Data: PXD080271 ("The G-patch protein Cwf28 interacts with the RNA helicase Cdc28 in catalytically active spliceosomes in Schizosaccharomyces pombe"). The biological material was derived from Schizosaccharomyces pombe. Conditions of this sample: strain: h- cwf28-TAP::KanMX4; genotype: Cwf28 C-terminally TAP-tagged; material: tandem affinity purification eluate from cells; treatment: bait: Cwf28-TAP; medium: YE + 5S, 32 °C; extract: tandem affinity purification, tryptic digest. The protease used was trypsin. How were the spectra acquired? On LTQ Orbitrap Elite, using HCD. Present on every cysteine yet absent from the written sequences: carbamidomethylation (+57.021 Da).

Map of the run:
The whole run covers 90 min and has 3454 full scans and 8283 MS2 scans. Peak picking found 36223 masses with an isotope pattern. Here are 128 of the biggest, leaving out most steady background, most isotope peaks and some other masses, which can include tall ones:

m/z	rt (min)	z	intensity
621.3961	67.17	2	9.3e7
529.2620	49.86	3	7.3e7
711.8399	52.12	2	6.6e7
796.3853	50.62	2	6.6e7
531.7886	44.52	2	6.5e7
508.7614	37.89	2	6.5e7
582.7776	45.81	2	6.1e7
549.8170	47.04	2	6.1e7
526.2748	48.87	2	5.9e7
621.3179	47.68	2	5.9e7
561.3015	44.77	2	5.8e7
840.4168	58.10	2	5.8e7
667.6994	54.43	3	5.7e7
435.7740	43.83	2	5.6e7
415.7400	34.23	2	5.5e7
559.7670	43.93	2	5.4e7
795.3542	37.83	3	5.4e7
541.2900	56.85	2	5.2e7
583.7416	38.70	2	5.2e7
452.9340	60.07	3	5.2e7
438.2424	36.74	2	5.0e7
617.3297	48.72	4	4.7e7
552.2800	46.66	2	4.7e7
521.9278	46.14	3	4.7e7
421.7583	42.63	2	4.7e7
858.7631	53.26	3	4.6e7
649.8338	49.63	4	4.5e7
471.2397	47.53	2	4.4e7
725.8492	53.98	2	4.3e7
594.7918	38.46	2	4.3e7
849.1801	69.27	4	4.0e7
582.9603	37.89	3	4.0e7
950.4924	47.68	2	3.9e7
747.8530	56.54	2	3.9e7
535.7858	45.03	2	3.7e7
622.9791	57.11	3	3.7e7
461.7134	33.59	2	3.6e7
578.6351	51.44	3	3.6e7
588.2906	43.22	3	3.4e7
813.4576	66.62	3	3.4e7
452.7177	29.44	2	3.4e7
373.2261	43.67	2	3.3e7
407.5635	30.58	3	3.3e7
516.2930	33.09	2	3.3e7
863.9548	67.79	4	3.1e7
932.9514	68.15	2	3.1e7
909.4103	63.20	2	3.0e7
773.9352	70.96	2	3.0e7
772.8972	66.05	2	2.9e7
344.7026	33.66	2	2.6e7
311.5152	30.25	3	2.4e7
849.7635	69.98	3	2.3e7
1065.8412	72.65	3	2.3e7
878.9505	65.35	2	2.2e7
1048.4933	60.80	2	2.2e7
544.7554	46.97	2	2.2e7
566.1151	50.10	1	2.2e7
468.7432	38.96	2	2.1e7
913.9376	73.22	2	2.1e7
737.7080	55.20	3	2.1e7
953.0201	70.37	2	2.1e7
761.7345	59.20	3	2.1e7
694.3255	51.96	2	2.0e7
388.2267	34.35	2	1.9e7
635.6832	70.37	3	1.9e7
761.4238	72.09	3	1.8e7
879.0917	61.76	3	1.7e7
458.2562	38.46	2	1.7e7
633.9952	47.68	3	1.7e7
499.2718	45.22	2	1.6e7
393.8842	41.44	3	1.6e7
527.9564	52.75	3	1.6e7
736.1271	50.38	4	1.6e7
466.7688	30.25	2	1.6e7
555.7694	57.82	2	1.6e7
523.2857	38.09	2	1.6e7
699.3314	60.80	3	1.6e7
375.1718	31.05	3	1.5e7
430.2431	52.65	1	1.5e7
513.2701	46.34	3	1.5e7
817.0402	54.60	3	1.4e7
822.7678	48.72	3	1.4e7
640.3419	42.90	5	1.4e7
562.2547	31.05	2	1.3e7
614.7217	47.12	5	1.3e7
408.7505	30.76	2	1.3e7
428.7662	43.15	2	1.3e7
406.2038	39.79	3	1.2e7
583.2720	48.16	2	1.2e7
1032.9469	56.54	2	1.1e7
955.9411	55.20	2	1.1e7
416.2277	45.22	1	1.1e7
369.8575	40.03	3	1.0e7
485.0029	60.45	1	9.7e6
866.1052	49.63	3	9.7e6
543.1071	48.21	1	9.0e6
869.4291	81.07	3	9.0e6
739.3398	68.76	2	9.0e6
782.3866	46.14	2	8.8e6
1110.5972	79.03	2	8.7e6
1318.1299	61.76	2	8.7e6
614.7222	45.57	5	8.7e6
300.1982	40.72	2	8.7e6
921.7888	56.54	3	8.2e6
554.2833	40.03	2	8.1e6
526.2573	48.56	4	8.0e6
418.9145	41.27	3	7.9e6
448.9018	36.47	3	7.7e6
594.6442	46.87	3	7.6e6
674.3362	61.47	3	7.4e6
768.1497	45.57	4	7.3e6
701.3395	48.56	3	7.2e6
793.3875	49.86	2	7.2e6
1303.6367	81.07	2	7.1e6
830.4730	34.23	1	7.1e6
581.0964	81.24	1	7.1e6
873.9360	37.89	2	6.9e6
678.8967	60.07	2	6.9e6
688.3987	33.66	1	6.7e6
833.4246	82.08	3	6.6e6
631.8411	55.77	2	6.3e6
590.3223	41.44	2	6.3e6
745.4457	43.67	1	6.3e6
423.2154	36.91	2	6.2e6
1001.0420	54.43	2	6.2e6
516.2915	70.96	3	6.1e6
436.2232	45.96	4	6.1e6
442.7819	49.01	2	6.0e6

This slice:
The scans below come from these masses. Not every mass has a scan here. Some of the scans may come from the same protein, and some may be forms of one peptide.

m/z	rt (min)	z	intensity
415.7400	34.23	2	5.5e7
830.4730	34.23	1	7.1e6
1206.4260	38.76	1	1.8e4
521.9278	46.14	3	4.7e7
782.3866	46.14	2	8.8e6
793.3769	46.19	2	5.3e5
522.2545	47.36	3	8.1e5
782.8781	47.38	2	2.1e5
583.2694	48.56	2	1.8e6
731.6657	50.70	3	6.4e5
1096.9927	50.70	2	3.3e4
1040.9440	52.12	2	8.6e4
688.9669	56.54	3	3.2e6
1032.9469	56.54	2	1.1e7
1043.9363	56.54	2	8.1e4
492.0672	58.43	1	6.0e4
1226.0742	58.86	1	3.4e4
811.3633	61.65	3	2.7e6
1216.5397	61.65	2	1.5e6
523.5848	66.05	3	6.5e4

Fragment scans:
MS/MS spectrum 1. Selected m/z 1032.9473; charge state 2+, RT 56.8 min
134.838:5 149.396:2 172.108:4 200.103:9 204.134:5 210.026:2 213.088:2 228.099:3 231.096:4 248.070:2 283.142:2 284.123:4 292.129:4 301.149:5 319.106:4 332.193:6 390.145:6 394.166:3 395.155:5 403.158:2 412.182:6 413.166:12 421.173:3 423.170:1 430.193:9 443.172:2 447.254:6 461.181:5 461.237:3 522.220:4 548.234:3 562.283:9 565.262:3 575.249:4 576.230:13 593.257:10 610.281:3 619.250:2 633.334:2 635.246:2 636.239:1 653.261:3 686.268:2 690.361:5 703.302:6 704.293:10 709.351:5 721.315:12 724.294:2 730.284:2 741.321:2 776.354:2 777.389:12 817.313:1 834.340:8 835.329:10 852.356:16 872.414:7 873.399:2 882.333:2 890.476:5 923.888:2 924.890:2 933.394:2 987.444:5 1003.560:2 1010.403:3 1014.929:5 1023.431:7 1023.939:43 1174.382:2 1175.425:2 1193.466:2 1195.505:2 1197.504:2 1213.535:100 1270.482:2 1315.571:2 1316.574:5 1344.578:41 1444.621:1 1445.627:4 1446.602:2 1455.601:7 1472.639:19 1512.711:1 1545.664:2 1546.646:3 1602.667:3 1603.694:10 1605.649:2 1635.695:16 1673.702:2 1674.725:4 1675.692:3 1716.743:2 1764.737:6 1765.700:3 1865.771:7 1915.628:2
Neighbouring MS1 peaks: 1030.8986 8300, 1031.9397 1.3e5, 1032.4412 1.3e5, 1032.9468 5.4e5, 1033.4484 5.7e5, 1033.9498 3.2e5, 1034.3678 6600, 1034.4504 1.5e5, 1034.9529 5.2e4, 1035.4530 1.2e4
Interpretation: QATEYQMPEDYFTEQGK (99%)
Protein: Pre-mRNA-splicing factor ATP-dependent RNA helicase-like protein cdc28 (cdc28, Q10752)
Marked peaks: 172.108 is a(2) | 200.103 is b(2) | 204.134 is y(2) | 213.088 is internal-TE-H2O | 231.096 is internal-TE | 283.142 is b(3)-H2O | 284.123 is b(3)-NH3 | 292.129 is internal-YQ | 301.149 is b(3) | 332.193 is y(3) | 403.158 is internal-EYQ-H2O | 412.182 is b(4)-H2O | 413.166 is b(4)-NH3 | 421.173 is internal-EYQ | 423.170 is internal-YQM | 430.193 is b(4) | 461.237 is y(4) | 522.220 is internal-TEYQ | 562.283 is y(5) | 565.262 is a(5) | 575.249 is b(5)-H2O | 576.230 is b(5)-NH3 | 593.257 is b(5) | 703.302 is b(6)-H2O | 704.293 is b(6)-NH3 | 709.351 is y(6) | 721.315 is b(6) | 834.340 is b(7)-H2O | 835.329 is b(7)-NH3 | 852.356 is b(7) | 872.414 is y(7) | 924.890 is y(15)-NH3(2+) | 933.394 is y(15)(2+) | 987.444 is y(8) | 1023.939 is precursor-H2O(2+) | 1213.535 is y(10) | 1344.578 is y(11) | 1455.601 is y(12)-NH3 | 1472.639 is y(12) | 1635.695 is y(13) | 1764.737 is y(14)

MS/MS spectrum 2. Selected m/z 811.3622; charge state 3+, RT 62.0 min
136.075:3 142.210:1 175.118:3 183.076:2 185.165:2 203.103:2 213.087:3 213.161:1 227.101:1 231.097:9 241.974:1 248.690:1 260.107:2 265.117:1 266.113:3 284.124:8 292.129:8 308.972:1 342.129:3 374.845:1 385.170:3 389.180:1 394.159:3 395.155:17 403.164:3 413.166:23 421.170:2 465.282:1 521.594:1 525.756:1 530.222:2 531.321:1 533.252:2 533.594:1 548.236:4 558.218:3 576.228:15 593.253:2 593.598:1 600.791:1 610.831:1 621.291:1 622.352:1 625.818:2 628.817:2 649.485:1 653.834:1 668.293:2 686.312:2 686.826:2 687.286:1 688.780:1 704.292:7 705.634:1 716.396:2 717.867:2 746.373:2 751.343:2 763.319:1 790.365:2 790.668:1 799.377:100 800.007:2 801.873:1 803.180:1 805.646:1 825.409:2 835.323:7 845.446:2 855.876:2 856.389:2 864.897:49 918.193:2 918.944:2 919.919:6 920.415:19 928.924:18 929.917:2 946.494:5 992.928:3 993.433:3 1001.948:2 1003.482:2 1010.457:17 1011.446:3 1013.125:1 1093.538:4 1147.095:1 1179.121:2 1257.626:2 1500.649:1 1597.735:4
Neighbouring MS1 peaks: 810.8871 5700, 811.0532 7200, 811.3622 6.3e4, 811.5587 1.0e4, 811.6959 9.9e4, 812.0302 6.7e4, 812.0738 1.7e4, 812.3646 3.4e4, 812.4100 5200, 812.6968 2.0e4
Interpretation: (pyro)-QATEYQMPEDYFTEQGKLDR (99%)
Protein: Pre-mRNA-splicing factor ATP-dependent RNA helicase-like protein cdc28 (cdc28, Q10752)
Marked peaks: 136.075 is imm Y | 175.118 is y(1) | 183.076 is b(2) | 203.103 is internal-TE-CO | 213.087 is internal-TE-H2O | 227.101 is internal-PE | 231.097 is internal-TE | 260.107 is internal-QM | 266.113 is b(3)-H2O | 284.124 is b(3) | 292.129 is internal-YQ | 342.129 is internal-PED | 385.170 is a(4) | 394.159 is internal-TEY | 395.155 is b(4)-H2O | 403.164 is internal-EYQ-H2O | 413.166 is b(4) | 421.170 is internal-EYQ | 531.321 is y(4) | 548.236 is a(5) | 558.218 is b(5)-H2O | 576.228 is b(5) | 628.817 is y(10)(2+) | 704.292 is b(6) | 716.396 is y(6) | 790.365 is y(13)-H2O(2+) | 799.377 is y(13)(2+) | 835.323 is b(7) | 845.446 is y(7) | 856.389 is y(14)-NH3(2+) | 864.897 is y(14)(2+) | 919.919 is y(15)-H2O(2+) | 920.415 is y(15)-NH3(2+) | 928.924 is y(15)(2+) | 946.494 is y(8) | 1001.948 is y(16)-NH3(2+) | 1010.457 is y(16)(2+) | 1597.735 is y(13)

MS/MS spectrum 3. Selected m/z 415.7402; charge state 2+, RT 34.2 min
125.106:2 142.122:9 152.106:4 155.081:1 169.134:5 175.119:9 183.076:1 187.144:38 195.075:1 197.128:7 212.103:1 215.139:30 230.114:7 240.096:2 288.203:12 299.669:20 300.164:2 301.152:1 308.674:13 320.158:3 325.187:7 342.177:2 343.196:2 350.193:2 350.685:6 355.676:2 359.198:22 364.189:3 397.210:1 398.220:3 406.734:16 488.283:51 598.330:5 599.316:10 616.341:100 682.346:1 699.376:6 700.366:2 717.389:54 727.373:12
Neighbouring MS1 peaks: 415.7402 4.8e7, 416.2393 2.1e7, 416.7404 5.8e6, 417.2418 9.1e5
Interpretation: LTQAEIR (99%)
Protein: Pre-mRNA-splicing factor ATP-dependent RNA helicase-like protein cdc28 (cdc28, Q10752)
Marked peaks: 175.119 is y(1) | 187.144 is a(2) | 197.128 is b(2)-H2O | 212.103 is internal-TQ-H2O | 215.139 is b(2) | 230.114 is internal-TQ | 288.203 is y(2) | 299.669 is y(5)-H2O(2+) | 300.164 is y(5)-NH3(2+) | 301.152 is internal-TQA | 308.674 is y(5)(2+) | 325.187 is b(3)-H2O | 343.196 is b(3) | 350.193 is y(6)-H2O(2+) | 350.685 is y(6)-NH3(2+) | 359.198 is y(6)(2+) | 397.210 is b(4)-NH3 | 406.734 is precursor-H2O(2+) | 488.283 is y(4) | 598.330 is y(5)-H2O | 599.316 is y(5)-NH3 | 616.341 is y(5) | 699.376 is y(6)-H2O | 700.366 is y(6)-NH3 | 717.389 is y(6)

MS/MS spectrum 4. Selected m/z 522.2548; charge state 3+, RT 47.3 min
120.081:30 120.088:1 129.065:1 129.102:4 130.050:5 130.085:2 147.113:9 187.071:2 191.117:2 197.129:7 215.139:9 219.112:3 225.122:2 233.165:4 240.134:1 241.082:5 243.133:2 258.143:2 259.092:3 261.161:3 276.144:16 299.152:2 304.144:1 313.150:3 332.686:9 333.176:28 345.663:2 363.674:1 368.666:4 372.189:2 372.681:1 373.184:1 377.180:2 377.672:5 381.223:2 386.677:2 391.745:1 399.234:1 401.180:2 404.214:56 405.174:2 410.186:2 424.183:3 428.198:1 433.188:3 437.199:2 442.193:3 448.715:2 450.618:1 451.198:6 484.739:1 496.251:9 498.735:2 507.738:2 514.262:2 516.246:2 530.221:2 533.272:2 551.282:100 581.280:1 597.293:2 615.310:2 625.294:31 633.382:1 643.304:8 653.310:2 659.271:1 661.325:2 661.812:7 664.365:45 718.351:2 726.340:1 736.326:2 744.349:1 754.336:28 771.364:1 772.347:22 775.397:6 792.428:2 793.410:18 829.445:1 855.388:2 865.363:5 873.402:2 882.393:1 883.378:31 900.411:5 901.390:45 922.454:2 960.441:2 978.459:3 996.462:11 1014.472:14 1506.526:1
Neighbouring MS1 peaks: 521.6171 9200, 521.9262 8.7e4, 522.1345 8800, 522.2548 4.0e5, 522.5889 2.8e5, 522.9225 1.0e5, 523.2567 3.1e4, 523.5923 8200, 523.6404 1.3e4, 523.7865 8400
Interpretation: EIRDEEQ(deam)LFAGEK (99%)
Protein: Pre-mRNA-splicing factor ATP-dependent RNA helicase-like protein cdc28 (cdc28, Q10752)
Marked peaks: 120.081 is imm F | 129.065 is internal-AG | 129.102 is y(1)-H2O | 130.085 is y(1)-NH3 | 147.113 is y(1) | 187.071 is internal-GE | 191.117 is b(3)-H2O(2+) | 215.139 is a(2) | 219.112 is internal-FA | 225.122 is b(2)-H2O | 233.165 is internal-LF-CO | 241.082 is internal-EE-H2O | 243.133 is b(2) | 258.143 is y(2)-H2O | 259.092 is internal-EE | 261.161 is internal-LF | 276.144 is y(5)(2+) | 313.150 is b(5)-H2O(2+) | 332.686 is y(6)(2+) | 333.176 is y(3) | 377.672 is b(6)-H2O(2+) | 381.223 is b(3)-H2O | 386.677 is b(6)(2+) | 399.234 is b(3) | 401.180 is internal-RDE | 404.214 is y(4) | 405.174 is internal-FAGE | 442.193 is b(7)-H2O(2+) | 451.198 is b(7)(2+) | 496.251 is b(4)-H2O | 498.735 is b(8)-H2O(2+) | 507.738 is b(8)(2+) | 514.262 is b(4) | 516.246 is precursor-H2O(3+) | 530.221 is internal-RDEE | 533.272 is y(5)-H2O | 551.282 is y(5) | 581.280 is b(9)(2+) | 615.310 is a(5) | 625.294 is b(5)-H2O | 643.304 is b(5) | 661.812 is y(11)(2+) | 664.365 is y(6) | 718.351 is y(12)(2+) | 744.349 is a(6) | 754.336 is b(6)-H2O | 772.347 is b(6) | 775.397 is y(7)-H2O | 793.410 is y(7) | 883.378 is b(7)-H2O | 901.390 is b(7) | 922.454 is y(8) | 996.462 is b(8)-H2O | 1014.472 is b(8)

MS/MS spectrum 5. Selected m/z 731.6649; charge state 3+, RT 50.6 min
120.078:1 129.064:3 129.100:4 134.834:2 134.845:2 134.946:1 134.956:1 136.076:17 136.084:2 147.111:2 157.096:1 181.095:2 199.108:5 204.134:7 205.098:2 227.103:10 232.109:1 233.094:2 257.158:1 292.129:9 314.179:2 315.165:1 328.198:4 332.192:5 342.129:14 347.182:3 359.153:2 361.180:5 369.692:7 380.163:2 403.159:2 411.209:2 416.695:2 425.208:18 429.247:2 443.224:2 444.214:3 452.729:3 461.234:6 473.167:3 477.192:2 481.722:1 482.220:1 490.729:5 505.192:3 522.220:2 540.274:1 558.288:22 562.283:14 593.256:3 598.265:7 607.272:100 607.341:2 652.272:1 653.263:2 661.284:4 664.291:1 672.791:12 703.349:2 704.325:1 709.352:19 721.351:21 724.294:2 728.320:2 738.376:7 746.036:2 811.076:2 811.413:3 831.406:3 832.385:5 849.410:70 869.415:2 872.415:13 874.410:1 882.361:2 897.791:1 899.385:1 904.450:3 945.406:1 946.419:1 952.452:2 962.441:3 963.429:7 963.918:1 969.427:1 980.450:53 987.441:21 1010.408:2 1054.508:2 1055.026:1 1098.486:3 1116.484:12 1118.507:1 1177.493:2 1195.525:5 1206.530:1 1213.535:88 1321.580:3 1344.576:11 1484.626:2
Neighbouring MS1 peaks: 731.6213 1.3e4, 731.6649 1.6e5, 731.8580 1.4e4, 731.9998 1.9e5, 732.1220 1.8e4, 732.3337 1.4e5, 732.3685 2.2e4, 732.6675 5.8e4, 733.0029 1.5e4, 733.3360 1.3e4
Relative to scan 1, the neutral mass is about 128.09 Da heavier. Recurring here: scan 1's y(3), y(4), y(5), y(6), y(7), y(8), y(10) and y(11). Moved by the same mass: scan 1's b(2) to 328.198 (b(3) here), b(3) to 429.247 (b(4) here), b(4) to 558.288 (b(5) here), b(5) to 721.351 (b(6) here), b(6) to 849.410 (b(7) here).
Interpretation: KQATEYQMPEDYFTEQGK (99%)
Protein: Pre-mRNA-splicing factor ATP-dependent RNA helicase-like protein cdc28 (cdc28, Q10752)
Marked peaks: 120.078 is b(2)-H2O(2+) | 136.076 is imm Y | 147.111 is y(1) | 199.108 is internal-PE-CO | 204.134 is y(2) | 227.103 is internal-PE | 257.158 is b(2) | 292.129 is internal-YQ | 314.179 is y(3)-H2O | 315.165 is y(3)-NH3 | 328.198 is b(3) | 332.192 is y(3) | 342.129 is internal-PED | 359.153 is internal-TEQ | 361.180 is b(6)(2+) | 416.695 is b(7)-NH3(2+) | 425.208 is b(7)(2+) | 429.247 is b(4) | 443.224 is y(4)-H2O | 461.234 is y(4) | 473.167 is internal-MPED | 481.722 is b(8)-H2O(2+) | 482.220 is b(8)-NH3(2+) | 490.729 is b(8)(2+) | 505.192 is internal-PEDY | 522.220 is internal-TEYQ | 540.274 is b(5)-H2O | 558.288 is b(5) | 562.283 is y(5) | 598.265 is y(10)-H2O(2+) | 607.272 is y(10)(2+) | 661.284 is b(11)(2+) | 672.791 is y(11)(2+) | 704.325 is b(6)-NH3 | 709.352 is y(6) | 721.351 is b(6) | 831.406 is b(7)-H2O | 832.385 is b(7)-NH3 | 849.410 is b(7) | 872.415 is y(7) | 952.452 is a(8) | 962.441 is b(8)-H2O | 963.429 is b(8)-NH3 | 969.427 is y(8)-H2O | 980.450 is b(8) | 987.441 is y(8) | 1116.484 is y(9) | 1195.525 is y(10)-H2O | 1213.535 is y(10) | 1321.580 is b(11) | 1344.576 is y(11) | 1484.626 is b(12)

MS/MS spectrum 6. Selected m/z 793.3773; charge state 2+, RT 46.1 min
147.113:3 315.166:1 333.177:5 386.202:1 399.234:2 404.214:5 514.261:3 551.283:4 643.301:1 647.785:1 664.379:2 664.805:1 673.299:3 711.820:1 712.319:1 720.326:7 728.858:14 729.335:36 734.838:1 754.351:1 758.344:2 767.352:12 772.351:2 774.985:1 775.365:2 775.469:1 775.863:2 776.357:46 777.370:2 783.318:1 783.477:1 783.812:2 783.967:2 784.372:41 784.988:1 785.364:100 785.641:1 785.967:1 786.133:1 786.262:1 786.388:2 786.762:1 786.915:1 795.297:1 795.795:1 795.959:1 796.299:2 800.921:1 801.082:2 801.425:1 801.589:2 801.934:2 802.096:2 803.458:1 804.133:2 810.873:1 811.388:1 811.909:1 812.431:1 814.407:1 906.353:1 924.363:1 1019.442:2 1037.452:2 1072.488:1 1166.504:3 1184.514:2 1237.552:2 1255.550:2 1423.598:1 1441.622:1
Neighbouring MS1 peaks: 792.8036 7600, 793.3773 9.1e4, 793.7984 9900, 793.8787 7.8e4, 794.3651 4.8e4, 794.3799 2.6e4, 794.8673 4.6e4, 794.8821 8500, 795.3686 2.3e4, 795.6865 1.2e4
Interpretation: unassigned

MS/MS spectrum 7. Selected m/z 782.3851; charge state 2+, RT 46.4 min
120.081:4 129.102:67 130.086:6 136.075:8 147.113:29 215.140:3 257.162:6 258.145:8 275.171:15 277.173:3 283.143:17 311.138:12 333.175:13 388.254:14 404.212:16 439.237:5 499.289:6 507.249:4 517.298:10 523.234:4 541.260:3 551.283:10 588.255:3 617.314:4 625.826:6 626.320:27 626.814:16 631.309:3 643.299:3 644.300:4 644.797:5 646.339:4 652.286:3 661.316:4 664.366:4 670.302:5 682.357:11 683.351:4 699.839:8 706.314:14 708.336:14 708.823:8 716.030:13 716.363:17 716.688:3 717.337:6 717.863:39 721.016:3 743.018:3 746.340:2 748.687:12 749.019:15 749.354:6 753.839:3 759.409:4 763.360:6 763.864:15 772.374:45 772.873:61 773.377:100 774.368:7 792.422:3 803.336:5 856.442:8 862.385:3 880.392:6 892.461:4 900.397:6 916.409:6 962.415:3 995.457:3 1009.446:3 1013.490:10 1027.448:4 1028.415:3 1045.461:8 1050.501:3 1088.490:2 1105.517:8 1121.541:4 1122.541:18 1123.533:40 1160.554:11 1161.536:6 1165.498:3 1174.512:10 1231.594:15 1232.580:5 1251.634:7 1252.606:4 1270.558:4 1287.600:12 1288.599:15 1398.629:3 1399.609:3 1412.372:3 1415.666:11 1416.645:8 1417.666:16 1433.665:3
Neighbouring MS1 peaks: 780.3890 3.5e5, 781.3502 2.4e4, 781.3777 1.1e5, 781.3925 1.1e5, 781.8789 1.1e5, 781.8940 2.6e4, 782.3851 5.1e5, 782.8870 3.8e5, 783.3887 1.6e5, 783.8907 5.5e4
Relative to scan 4, the neutral mass is about 0.99 Da lighter. The peaks in common include that scan's b(5), y(1), y(3), y(4), y(5) and y(6). Moved by the same mass, divided by the ion's charge: scan 4's b(7) to 900.397, b(8) to 1013.490, b(8)(2+) to 507.249, y(7) to 792.422, y(11)(2+) to 661.316.
Interpretation: EIRDEEQLFAGEK (99%)
Protein: Pre-mRNA-splicing factor ATP-dependent RNA helicase-like protein cdc28 (cdc28, Q10752)
Marked peaks: 120.081 is imm F | 129.102 is y(1)-H2O | 130.086 is y(1)-NH3 | 147.113 is y(1) | 215.140 is a(2) | 258.145 is y(2)-H2O | 333.175 is y(3) | 404.212 is y(4) | 507.249 is b(8)(2+) | 551.283 is y(5) | 643.299 is b(5) | 661.316 is y(11)(2+) | 664.366 is y(6) | 717.863 is y(12)(2+) | 773.377 is precursor-H2O(2+) | 792.422 is y(7) | 900.397 is b(7) | 1013.490 is b(8) | 1050.501 is y(9) | 1160.554 is b(9) | 1231.594 is b(10) | 1288.599 is b(11) | 1417.666 is b(12)

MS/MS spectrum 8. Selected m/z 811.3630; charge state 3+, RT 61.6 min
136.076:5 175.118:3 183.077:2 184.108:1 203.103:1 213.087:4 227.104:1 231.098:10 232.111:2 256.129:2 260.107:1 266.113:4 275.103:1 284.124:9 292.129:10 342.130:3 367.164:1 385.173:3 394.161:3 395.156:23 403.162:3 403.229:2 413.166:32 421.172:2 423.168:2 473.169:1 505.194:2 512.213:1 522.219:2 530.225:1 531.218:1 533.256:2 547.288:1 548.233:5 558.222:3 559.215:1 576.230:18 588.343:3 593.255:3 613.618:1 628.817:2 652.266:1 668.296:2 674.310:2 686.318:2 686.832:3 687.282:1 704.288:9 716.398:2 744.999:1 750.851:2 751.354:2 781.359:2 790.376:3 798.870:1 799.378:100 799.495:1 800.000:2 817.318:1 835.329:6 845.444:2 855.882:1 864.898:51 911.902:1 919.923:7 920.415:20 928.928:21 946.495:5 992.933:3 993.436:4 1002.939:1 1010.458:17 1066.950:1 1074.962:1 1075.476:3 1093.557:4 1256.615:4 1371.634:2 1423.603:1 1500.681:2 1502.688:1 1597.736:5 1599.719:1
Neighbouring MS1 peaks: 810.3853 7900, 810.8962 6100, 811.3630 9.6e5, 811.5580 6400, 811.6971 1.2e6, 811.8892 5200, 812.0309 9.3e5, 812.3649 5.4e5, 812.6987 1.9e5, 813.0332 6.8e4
Same precursor as scan 2 and at about the same time. The peaks in common include that scan's y(7), y(8), y(10)(2+), y(13), y(13)(2+), y(14)(2+), y(15)(2+) and y(16)(2+).
Interpretation: (pyro)-QATEYQMPEDYFTEQGKLDR (99%)
Protein: Pre-mRNA-splicing factor ATP-dependent RNA helicase-like protein cdc28 (cdc28, Q10752)
Marked peaks: 136.076 is imm Y | 175.118 is y(1) | 183.077 is b(2) | 203.103 is internal-TE-CO | 213.087 is internal-TE-H2O | 227.104 is internal-PE | 231.098 is internal-TE | 232.111 is internal-QM-CO | 256.129 is a(3) | 260.107 is internal-QM | 266.113 is b(3)-H2O | 284.124 is b(3) | 292.129 is internal-YQ | 342.130 is internal-PED | 385.173 is a(4) | 394.161 is internal-TEY | 395.156 is b(4)-H2O | 403.162 is internal-EYQ-H2O | 403.229 is y(3) | 413.166 is b(4) | 421.172 is internal-EYQ | 423.168 is internal-YQM | 473.169 is internal-MPED | 505.194 is internal-PEDY | 522.219 is internal-TEYQ | 547.288 is y(9)(2+) | 548.233 is a(5) | 558.222 is b(5)-H2O | 576.230 is b(5) | 588.343 is y(5) | 628.817 is y(10)(2+) | 704.288 is b(6) | 716.398 is y(6) | 750.851 is y(12)(2+) | 751.354 is y(12)(2+) M+1 | 790.376 is y(13)-H2O(2+) | 799.378 is y(13)(2+) | 817.318 is b(7)-H2O | 835.329 is b(7) | 845.444 is y(7) | 855.882 is y(14)-H2O(2+) | 864.898 is y(14)(2+) | 919.923 is y(15)-H2O(2+) | 920.415 is y(15)-NH3(2+) | 928.928 is y(15)(2+) | 946.495 is y(8) | 1010.458 is y(16)(2+) | 1093.557 is y(9) | 1256.615 is y(10) | 1500.681 is y(12) | 1597.736 is y(13)

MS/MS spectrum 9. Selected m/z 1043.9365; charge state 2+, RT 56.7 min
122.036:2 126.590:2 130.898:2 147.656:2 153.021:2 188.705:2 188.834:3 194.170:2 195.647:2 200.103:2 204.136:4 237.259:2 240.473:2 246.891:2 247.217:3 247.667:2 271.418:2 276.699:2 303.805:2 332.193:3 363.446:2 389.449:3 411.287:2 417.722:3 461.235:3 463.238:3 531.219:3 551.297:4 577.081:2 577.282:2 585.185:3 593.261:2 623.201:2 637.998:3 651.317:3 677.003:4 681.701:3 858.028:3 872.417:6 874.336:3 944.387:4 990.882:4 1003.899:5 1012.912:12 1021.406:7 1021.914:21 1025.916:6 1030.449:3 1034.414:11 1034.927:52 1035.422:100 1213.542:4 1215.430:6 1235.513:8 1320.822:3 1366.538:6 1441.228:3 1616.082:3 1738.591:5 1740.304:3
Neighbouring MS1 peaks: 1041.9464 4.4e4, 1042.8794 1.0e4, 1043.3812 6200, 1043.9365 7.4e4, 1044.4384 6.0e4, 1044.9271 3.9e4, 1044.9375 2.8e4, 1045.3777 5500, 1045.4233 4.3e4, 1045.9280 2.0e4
Against scan 1, this peptide measures about 21.98 Da heavier. Recurring here: that scan's b(2), b(5), y(2), y(3), y(4) and y(7). Moved by the same mass, divided by the ion's charge: that scan's y(10) to 1235.513, y(11) to 1366.538, y(15)(2+) to 944.387.
Interpretation: QATEYQMPEDYFTEQGK with a sodium ion in place of a proton (+21.982 Da) (unlocalised) (60%)
Protein: Pre-mRNA-splicing factor ATP-dependent RNA helicase-like protein cdc28 (cdc28, Q10752), if the peptide is right
Marked peaks: 200.103 is b(2) | 204.136 is y(2) | 332.193 is y(3) | 461.235 is y(4) | 593.261 is b(5) | 872.417 is y(7) | 944.387 is y(15)(2+) | 1034.927 is precursor-H2O(2+) | 1035.422 is precursor-NH3(2+) | 1235.513 is y(10) | 1366.538 is y(11)

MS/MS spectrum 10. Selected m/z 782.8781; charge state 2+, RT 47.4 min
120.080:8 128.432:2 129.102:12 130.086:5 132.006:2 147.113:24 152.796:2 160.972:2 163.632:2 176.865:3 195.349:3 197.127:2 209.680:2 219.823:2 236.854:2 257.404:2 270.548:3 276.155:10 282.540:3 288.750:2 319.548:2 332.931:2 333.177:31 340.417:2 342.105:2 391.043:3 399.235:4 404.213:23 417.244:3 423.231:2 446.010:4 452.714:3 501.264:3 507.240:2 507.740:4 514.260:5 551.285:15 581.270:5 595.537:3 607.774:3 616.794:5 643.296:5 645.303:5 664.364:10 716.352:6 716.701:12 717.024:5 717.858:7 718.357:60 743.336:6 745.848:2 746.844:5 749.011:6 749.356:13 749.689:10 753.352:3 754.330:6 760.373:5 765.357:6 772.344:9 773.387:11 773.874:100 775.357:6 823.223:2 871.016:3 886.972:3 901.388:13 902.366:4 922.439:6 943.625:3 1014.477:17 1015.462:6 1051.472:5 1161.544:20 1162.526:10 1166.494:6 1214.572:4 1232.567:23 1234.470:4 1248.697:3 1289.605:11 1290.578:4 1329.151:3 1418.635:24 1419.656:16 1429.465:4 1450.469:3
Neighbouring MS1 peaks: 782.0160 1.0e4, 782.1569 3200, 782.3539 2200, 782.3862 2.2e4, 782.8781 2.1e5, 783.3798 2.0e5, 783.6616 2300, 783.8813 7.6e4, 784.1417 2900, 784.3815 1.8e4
Same neutral mass as scan 4, at another charge and at about the same time. The peaks in common include scan 4's b(9)(2+), y(1), y(3), y(4), y(5), y(6), y(8) and y(12)(2+).
Interpretation: EIRDEEQ(deam)LFAGEK (99%)
Protein: Pre-mRNA-splicing factor ATP-dependent RNA helicase-like protein cdc28 (cdc28, Q10752)
Marked peaks: 120.080 is imm F | 129.102 is y(1)-H2O | 130.086 is y(1)-NH3 | 147.113 is y(1) | 276.155 is y(2) | 333.177 is y(3) | 399.235 is b(3) | 404.213 is y(4) | 507.740 is b(8)(2+) | 514.260 is b(4) | 551.285 is y(5) | 581.270 is b(9)(2+) | 616.794 is b(10)(2+) | 643.296 is b(5) | 645.303 is b(11)(2+) | 664.364 is y(6) | 718.357 is y(12)(2+) | 754.330 is b(6)-H2O | 772.344 is b(6) | 773.874 is precursor-H2O(2+) | 901.388 is b(7) | 922.439 is y(8) | 1014.477 is b(8) | 1161.544 is b(9) | 1214.572 is b(10)-H2O | 1232.567 is b(10) | 1289.605 is b(11) | 1418.635 is b(12)

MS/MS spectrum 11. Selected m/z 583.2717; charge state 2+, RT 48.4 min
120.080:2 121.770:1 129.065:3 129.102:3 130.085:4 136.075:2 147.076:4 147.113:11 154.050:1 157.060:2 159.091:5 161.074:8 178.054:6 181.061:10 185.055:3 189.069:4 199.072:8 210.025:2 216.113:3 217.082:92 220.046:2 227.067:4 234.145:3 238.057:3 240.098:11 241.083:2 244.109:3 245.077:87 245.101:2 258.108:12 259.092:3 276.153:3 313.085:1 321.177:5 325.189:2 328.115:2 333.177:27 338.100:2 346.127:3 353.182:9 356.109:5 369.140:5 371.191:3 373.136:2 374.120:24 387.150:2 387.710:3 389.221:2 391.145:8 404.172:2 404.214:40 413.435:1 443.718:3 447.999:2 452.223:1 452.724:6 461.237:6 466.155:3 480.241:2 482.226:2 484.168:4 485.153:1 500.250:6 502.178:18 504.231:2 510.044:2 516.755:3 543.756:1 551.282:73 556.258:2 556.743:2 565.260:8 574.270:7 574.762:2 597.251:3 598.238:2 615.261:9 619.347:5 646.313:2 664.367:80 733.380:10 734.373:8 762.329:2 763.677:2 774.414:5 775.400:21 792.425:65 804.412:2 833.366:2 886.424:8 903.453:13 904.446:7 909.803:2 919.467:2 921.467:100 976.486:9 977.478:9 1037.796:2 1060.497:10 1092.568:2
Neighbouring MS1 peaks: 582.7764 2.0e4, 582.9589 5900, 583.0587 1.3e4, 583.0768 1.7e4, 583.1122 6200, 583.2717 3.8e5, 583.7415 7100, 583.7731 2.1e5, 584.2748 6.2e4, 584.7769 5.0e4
Relative to scan 7, this peptide measures about 398.23 Da lighter. The peaks in common include that scan's y(1), y(3), y(4), y(5), y(6) and y(7). Shifted by that mass: that scan's b(5) to 245.077 (b(2) here), b(7) to 502.178 (b(4) here), b(8) to 615.261 (b(5) here), b(9) to 762.329 (b(6) here), b(10) to 833.366 (b(7) here).
Interpretation: DEEQLFAGEK (99%)
Protein: Pre-mRNA-splicing factor ATP-dependent RNA helicase-like protein cdc28 (cdc28, Q10752)
Marked peaks: 120.080 is imm F | 129.065 is internal-AG | 129.102 is y(1)-H2O | 130.085 is y(1)-NH3 | 147.113 is y(1) | 217.082 is a(2) | 227.067 is b(2)-H2O | 240.098 is internal-EQ-H2O | 241.083 is internal-EE-H2O | 245.077 is b(2) | 258.108 is internal-EQ | 259.092 is internal-EE | 276.153 is y(2) | 333.177 is y(3) | 346.127 is a(3) | 353.182 is internal-EQL-H2O | 356.109 is b(3)-H2O | 369.140 is internal-EEQ-H2O | 371.191 is internal-EQL | 374.120 is b(3) | 387.150 is internal-EEQ | 387.710 is y(7)-H2O(2+) | 389.221 is internal-QLF | 404.214 is y(4) | 452.724 is y(8)-NH3(2+) | 461.237 is y(8)(2+) | 484.168 is b(4)-H2O | 485.153 is b(4)-NH3 | 502.178 is b(4) | 516.755 is y(9)-H2O(2+) | 551.282 is y(5) | 574.270 is precursor-H2O(2+) | 574.762 is precursor-NH3(2+) | 597.251 is b(5)-H2O | 598.238 is b(5)-NH3 | 615.261 is b(5) | 664.367 is y(6) | 762.329 is b(6) | 774.414 is y(7)-H2O | 775.400 is y(7)-NH3 | 792.425 is y(7) | 833.366 is b(7) | 903.453 is y(8)-H2O | 904.446 is y(8)-NH3 | 921.467 is y(8)

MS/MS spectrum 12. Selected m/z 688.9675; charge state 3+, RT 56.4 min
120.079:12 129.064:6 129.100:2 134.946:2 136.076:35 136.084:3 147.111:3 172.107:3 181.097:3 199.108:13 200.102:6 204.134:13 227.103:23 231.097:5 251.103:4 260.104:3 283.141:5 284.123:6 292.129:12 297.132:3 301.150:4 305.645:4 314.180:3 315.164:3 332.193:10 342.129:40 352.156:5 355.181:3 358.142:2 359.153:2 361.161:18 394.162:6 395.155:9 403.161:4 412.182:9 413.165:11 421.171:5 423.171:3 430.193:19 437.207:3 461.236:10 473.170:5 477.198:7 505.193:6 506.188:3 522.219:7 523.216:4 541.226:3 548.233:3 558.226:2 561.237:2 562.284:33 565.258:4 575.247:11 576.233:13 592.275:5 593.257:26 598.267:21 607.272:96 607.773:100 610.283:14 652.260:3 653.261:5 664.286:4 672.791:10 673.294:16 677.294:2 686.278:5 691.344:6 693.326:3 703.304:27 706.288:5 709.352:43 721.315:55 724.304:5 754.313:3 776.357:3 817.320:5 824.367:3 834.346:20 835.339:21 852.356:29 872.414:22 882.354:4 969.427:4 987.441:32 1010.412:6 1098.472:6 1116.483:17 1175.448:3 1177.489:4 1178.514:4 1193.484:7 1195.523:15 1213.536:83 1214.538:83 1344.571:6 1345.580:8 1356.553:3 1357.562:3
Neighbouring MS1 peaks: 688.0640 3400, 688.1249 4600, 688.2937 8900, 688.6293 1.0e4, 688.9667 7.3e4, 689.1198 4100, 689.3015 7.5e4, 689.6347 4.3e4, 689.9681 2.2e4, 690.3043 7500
Same neutral mass as scan 1, in a different charge state and at about the same time. The peaks in common include that scan's y(3), y(4), y(5), y(6), y(7), y(8), y(10) and y(11).
Interpretation: QATEYQMPEDYFTEQGK (99%)
Protein: Pre-mRNA-splicing factor ATP-dependent RNA helicase-like protein cdc28 (cdc28, Q10752)
Marked peaks: 120.079 is imm F | 136.076 is imm Y | 147.111 is y(1) | 172.107 is a(2) | 199.108 is internal-PE-CO | 200.102 is b(2) | 204.134 is y(2) | 227.103 is internal-PE | 231.097 is internal-TE | 260.104 is internal-QM | 283.141 is b(3)-H2O | 284.123 is b(3)-NH3 | 292.129 is internal-YQ | 301.150 is b(3) | 314.180 is y(3)-H2O | 315.164 is y(3)-NH3 | 332.193 is y(3) | 342.129 is internal-PED | 355.181 is y(6)(2+) | 358.142 is internal-MPE | 359.153 is internal-TEQ | 394.162 is internal-TEY | 403.161 is internal-EYQ-H2O | 412.182 is b(4)-H2O | 413.165 is b(4)-NH3 | 421.171 is internal-EYQ | 423.171 is internal-YQM | 430.193 is b(4) | 461.236 is y(4) | 473.170 is internal-MPED | 505.193 is internal-PEDY | 522.219 is internal-TEYQ | 541.226 is internal-YFTE | 562.284 is y(5) | 565.258 is a(5) | 575.247 is b(5)-H2O | 576.233 is b(5)-NH3 | 593.257 is b(5) | 598.267 is y(10)-H2O(2+) | 607.272 is y(10)(2+) | 607.773 is y(10)(2+) M+1 | 652.260 is internal-PEDYF | 672.791 is y(11)(2+) | 673.294 is y(11)(2+) M+1 | 691.344 is y(6)-H2O | 703.304 is b(6)-H2O | 709.352 is y(6) | 721.315 is b(6) | 834.346 is b(7)-H2O | 852.356 is b(7) | 872.414 is y(7) | 969.427 is y(8)-H2O | 987.441 is y(8) | 1098.472 is y(9)-H2O | 1116.483 is y(9) | 1193.484 is b(10) | 1195.523 is y(10)-H2O | 1213.536 is y(10) | 1214.538 is y(10) M+1 | 1344.571 is y(11) | 1345.580 is y(11) M+1

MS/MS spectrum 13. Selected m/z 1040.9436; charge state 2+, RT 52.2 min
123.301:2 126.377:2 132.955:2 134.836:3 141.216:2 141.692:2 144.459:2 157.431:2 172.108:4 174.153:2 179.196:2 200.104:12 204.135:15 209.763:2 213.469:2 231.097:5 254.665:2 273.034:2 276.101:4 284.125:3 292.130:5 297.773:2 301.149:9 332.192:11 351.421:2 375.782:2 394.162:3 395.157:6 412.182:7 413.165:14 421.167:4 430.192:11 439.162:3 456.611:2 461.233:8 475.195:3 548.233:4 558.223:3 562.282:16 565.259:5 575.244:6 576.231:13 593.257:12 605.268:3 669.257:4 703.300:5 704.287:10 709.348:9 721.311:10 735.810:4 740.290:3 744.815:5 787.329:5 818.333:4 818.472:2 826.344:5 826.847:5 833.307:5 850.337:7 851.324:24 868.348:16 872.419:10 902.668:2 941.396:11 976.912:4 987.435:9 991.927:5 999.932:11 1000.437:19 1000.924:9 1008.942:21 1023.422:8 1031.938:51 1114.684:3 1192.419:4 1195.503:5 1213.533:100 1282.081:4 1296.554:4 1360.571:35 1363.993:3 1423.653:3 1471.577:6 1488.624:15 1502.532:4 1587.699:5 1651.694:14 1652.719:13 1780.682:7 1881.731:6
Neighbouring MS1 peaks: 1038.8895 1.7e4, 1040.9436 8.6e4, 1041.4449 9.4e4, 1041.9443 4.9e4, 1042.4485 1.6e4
Compared with scan 12, the neutral mass is about 15.99 Da heavier. Recurring here: that scan's y(2), y(3), y(4), y(5), y(6), y(7), y(8) and y(10). Moved by the same mass: scan 12's b(7) to 868.348, y(11) to 1360.571.
Interpretation: QATEYQM(ox)PEDYFTEQGK (99%)
Protein: Pre-mRNA-splicing factor ATP-dependent RNA helicase-like protein cdc28 (cdc28, Q10752)
Marked peaks: 172.108 is a(2) | 200.104 is b(2) | 204.135 is y(2) | 231.097 is internal-TE | 276.101 is internal-QM(ox) | 284.125 is b(3)-NH3 | 292.130 is internal-YQ | 301.149 is b(3) | 332.192 is y(3) | 394.162 is internal-TEY | 412.182 is b(4)-H2O | 413.165 is b(4)-NH3 | 421.167 is internal-EYQ | 430.192 is b(4) | 439.162 is internal-YQM(ox) | 461.233 is y(4) | 562.282 is y(5) | 565.259 is a(5) | 575.244 is b(5)-H2O | 576.231 is b(5)-NH3 | 593.257 is b(5) | 703.300 is b(6)-H2O | 704.287 is b(6)-NH3 | 709.348 is y(6) | 721.311 is b(6) | 735.810 is y(12)-H2O(2+) | 744.815 is y(12)(2+) | 826.344 is y(13)(2+) | 826.847 is y(13)(2+) M+1 | 850.337 is b(7)-H2O | 851.324 is b(7)-NH3 | 868.348 is b(7) | 872.419 is y(7) | 941.396 is y(15)(2+) | 976.912 is y(16)(2+) | 987.435 is y(8) | 1008.942 is precursor-CH4SO(2+) | 1031.938 is precursor-H2O(2+) | 1213.533 is y(10) | 1360.571 is y(11) | 1488.624 is y(12) | 1587.699 is y(13)-CH4SO | 1651.694 is y(13)

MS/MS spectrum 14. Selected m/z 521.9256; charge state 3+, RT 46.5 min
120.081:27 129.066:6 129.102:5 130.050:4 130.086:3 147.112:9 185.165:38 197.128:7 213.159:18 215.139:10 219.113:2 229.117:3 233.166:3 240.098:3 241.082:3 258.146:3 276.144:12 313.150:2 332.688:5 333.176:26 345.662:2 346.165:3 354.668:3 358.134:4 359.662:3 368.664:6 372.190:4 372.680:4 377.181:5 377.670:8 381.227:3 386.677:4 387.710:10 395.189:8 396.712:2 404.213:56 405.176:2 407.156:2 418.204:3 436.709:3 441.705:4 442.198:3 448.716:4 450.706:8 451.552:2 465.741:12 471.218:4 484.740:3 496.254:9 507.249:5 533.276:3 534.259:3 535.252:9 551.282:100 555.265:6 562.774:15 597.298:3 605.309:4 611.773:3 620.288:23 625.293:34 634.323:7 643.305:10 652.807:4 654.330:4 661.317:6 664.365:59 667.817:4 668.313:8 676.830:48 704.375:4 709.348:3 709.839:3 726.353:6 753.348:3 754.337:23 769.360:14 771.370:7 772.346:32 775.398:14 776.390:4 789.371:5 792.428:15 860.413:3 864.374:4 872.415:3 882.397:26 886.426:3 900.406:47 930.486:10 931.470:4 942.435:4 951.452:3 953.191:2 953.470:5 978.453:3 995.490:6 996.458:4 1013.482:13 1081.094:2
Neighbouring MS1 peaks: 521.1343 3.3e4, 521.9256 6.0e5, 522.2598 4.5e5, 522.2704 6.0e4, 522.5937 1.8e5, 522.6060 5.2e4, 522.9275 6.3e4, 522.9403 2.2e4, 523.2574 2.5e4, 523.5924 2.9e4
Same neutral mass as scan 7, in a different charge state and at about the same time. Shared peaks include that scan's b(8)(2+), y(1), y(3), y(4), y(5), y(6), y(7) and y(11)(2+).
Interpretation: EIRDEEQLFAGEK (99%)
Protein: Pre-mRNA-splicing factor ATP-dependent RNA helicase-like protein cdc28 (cdc28, Q10752)
Marked peaks: 120.081 is imm F | 129.066 is internal-AG | 129.102 is y(1)-H2O | 130.086 is y(1)-NH3 | 147.112 is y(1) | 215.139 is a(2) | 219.113 is internal-FA | 258.146 is y(2)-H2O | 276.144 is y(5)(2+) | 313.150 is b(5)-H2O(2+) | 332.688 is y(6)(2+) | 333.176 is y(3) | 377.670 is b(6)-H2O(2+) | 381.227 is b(3)-H2O | 386.677 is b(6)(2+) | 387.710 is y(7)-H2O(2+) | 396.712 is y(7)(2+) | 404.213 is y(4) | 405.176 is internal-FAGE | 441.705 is b(7)-H2O(2+) | 442.198 is b(7)-NH3(2+) | 450.706 is b(7)(2+) | 496.254 is b(4)-H2O | 507.249 is b(8)(2+) | 533.276 is y(5)-H2O | 534.259 is y(5)-NH3 | 551.282 is y(5) | 625.293 is b(5)-H2O | 643.305 is b(5) | 652.807 is y(11)-NH3(2+) | 661.317 is y(11)(2+) | 664.365 is y(6) | 709.348 is y(12)-NH3(2+) | 754.337 is b(6)-H2O | 772.346 is b(6) | 775.398 is y(7)-NH3 | 792.428 is y(7) | 872.415 is a(7) | 882.397 is b(7)-H2O | 900.406 is b(7) | 996.458 is b(8)-NH3 | 1013.482 is b(8)
Apparently also in the isolation window: LVIDGNAIDVHNER/3 at m/z 522.27, with 213.159 is b(2) | 418.204 is y(3) | 555.265 is y(4) | 654.330 is y(5) | 769.360 is y(6)

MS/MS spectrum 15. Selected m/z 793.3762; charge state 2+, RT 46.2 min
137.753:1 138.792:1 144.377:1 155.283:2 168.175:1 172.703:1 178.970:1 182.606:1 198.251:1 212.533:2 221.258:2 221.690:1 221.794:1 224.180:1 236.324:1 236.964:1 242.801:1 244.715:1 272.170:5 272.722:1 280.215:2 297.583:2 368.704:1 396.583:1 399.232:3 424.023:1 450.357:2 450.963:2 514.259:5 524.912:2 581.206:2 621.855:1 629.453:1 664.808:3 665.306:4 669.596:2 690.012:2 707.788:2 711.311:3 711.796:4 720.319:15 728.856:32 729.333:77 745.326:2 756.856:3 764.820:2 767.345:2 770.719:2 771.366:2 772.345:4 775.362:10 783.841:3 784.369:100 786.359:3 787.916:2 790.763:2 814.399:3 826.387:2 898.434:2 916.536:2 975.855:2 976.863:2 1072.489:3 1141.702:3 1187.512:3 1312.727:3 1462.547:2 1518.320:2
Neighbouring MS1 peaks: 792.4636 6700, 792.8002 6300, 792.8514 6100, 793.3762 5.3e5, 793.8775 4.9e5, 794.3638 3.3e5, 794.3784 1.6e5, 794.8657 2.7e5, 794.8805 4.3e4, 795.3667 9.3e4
Interpretation: unassigned

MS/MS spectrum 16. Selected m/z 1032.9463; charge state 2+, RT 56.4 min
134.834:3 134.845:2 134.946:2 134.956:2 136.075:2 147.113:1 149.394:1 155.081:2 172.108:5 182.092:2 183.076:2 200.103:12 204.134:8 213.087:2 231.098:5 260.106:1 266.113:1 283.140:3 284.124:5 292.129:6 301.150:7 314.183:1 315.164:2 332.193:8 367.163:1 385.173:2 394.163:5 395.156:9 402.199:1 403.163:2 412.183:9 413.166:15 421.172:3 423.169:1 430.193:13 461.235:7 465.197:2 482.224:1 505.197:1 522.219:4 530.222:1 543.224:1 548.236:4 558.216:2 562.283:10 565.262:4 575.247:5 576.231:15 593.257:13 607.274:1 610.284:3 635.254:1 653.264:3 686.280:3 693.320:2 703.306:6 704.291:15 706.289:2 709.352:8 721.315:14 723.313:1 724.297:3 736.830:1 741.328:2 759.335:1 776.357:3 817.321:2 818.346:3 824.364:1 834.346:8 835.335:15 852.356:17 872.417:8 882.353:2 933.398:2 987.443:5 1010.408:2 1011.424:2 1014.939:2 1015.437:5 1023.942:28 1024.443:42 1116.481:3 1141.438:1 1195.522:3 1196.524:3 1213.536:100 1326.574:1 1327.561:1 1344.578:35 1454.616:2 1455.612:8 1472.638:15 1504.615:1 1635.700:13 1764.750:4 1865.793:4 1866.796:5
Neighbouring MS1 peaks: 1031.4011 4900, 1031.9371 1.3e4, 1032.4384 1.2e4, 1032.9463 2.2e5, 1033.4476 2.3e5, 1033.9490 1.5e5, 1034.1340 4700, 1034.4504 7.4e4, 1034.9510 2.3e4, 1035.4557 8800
Same precursor as scan 1 and at about the same time. Recurring here: scan 1's y(7), y(8), y(10), y(11), y(12), y(13), y(14) and y(15)(2+).
Interpretation: QATEYQMPEDYFTEQGK (99%)
Protein: Pre-mRNA-splicing factor ATP-dependent RNA helicase-like protein cdc28 (cdc28, Q10752)
Marked peaks: 136.075 is imm Y | 147.113 is y(1) | 172.108 is a(2) | 182.092 is b(2)-H2O | 183.076 is b(2)-NH3 | 200.103 is b(2) | 204.134 is y(2) | 213.087 is internal-TE-H2O | 231.098 is internal-TE | 260.106 is internal-QM | 283.140 is b(3)-H2O | 284.124 is b(3)-NH3 | 292.129 is internal-YQ | 301.150 is b(3) | 314.183 is y(3)-H2O | 315.164 is y(3)-NH3 | 332.193 is y(3) | 394.163 is internal-TEY | 402.199 is a(4) | 403.163 is internal-EYQ-H2O | 412.183 is b(4)-H2O | 413.166 is b(4)-NH3 | 421.172 is internal-EYQ | 423.169 is internal-YQM | 430.193 is b(4) | 461.235 is y(4) | 465.197 is internal-ATEY | 522.219 is internal-TEYQ | 562.283 is y(5) | 565.262 is a(5) | 575.247 is b(5)-H2O | 576.231 is b(5)-NH3 | 593.257 is b(5) | 607.274 is y(10)(2+) | 693.320 is a(6) | 703.306 is b(6)-H2O | 704.291 is b(6)-NH3 | 709.352 is y(6) | 721.315 is b(6) | 818.346 is y(13)(2+) | 824.364 is a(7) | 834.346 is b(7)-H2O | 835.335 is b(7)-NH3 | 852.356 is b(7) | 872.417 is y(7) | 933.398 is y(15)(2+) | 987.443 is y(8) | 1023.942 is precursor-H2O(2+) | 1024.443 is precursor-NH3(2+) | 1116.481 is y(9) | 1195.522 is y(10)-H2O | 1196.524 is y(10)-H2O M+1 | 1213.536 is y(10) | 1326.574 is y(11)-H2O | 1327.561 is y(11)-NH3 | 1344.578 is y(11) | 1454.616 is y(12)-H2O | 1455.612 is y(12)-NH3 | 1472.638 is y(12) | 1635.700 is y(13) | 1764.750 is y(14) | 1865.793 is y(15) | 1866.796 is y(15) M+1

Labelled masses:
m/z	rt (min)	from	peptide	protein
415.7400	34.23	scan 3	LTQAEIR	cdc28
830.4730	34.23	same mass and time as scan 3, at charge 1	LTQAEIR	cdc28
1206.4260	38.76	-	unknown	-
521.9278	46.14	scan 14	EIRDEEQLFAGEK	cdc28
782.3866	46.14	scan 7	EIRDEEQLFAGEK	cdc28
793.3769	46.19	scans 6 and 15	unknown	-
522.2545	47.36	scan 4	EIRDEEQ(deam)LFAGEK	cdc28
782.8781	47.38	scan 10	EIRDEEQ(deam)LFAGEK	cdc28
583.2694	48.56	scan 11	DEEQLFAGEK	cdc28
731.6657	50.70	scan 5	KQATEYQMPEDYFTEQGK	cdc28
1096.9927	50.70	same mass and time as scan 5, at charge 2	KQATEYQMPEDYFTEQGK	cdc28
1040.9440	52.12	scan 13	QATEYQM(ox)PEDYFTEQGK	cdc28
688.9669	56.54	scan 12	QATEYQMPEDYFTEQGK	cdc28
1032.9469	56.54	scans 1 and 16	QATEYQMPEDYFTEQGK	cdc28
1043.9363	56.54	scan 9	QATEYQMPEDYFTEQGK, carrying a sodium ion in place of a proton (+21.982 Da) at an undetermined site (uncertain)	cdc28, if the peptide is right
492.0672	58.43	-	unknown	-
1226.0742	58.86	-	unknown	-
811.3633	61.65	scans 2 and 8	(pyro)-QATEYQMPEDYFTEQGKLDR	cdc28
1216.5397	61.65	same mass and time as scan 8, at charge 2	(pyro)-QATEYQMPEDYFTEQGKLDR	cdc28
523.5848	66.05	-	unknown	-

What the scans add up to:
- Scans 1, 2, 3, 4, 5, 7, 8, 10, 11, 12, 13, 14 and 16: 6 peptides of Pre-mRNA-splicing factor ATP-dependent RNA helicase-like protein cdc28 (cdc28, Q10752). These scans cover residues 258-277 and 297-317 of its 1055 residues. Scan 9 may belong here too.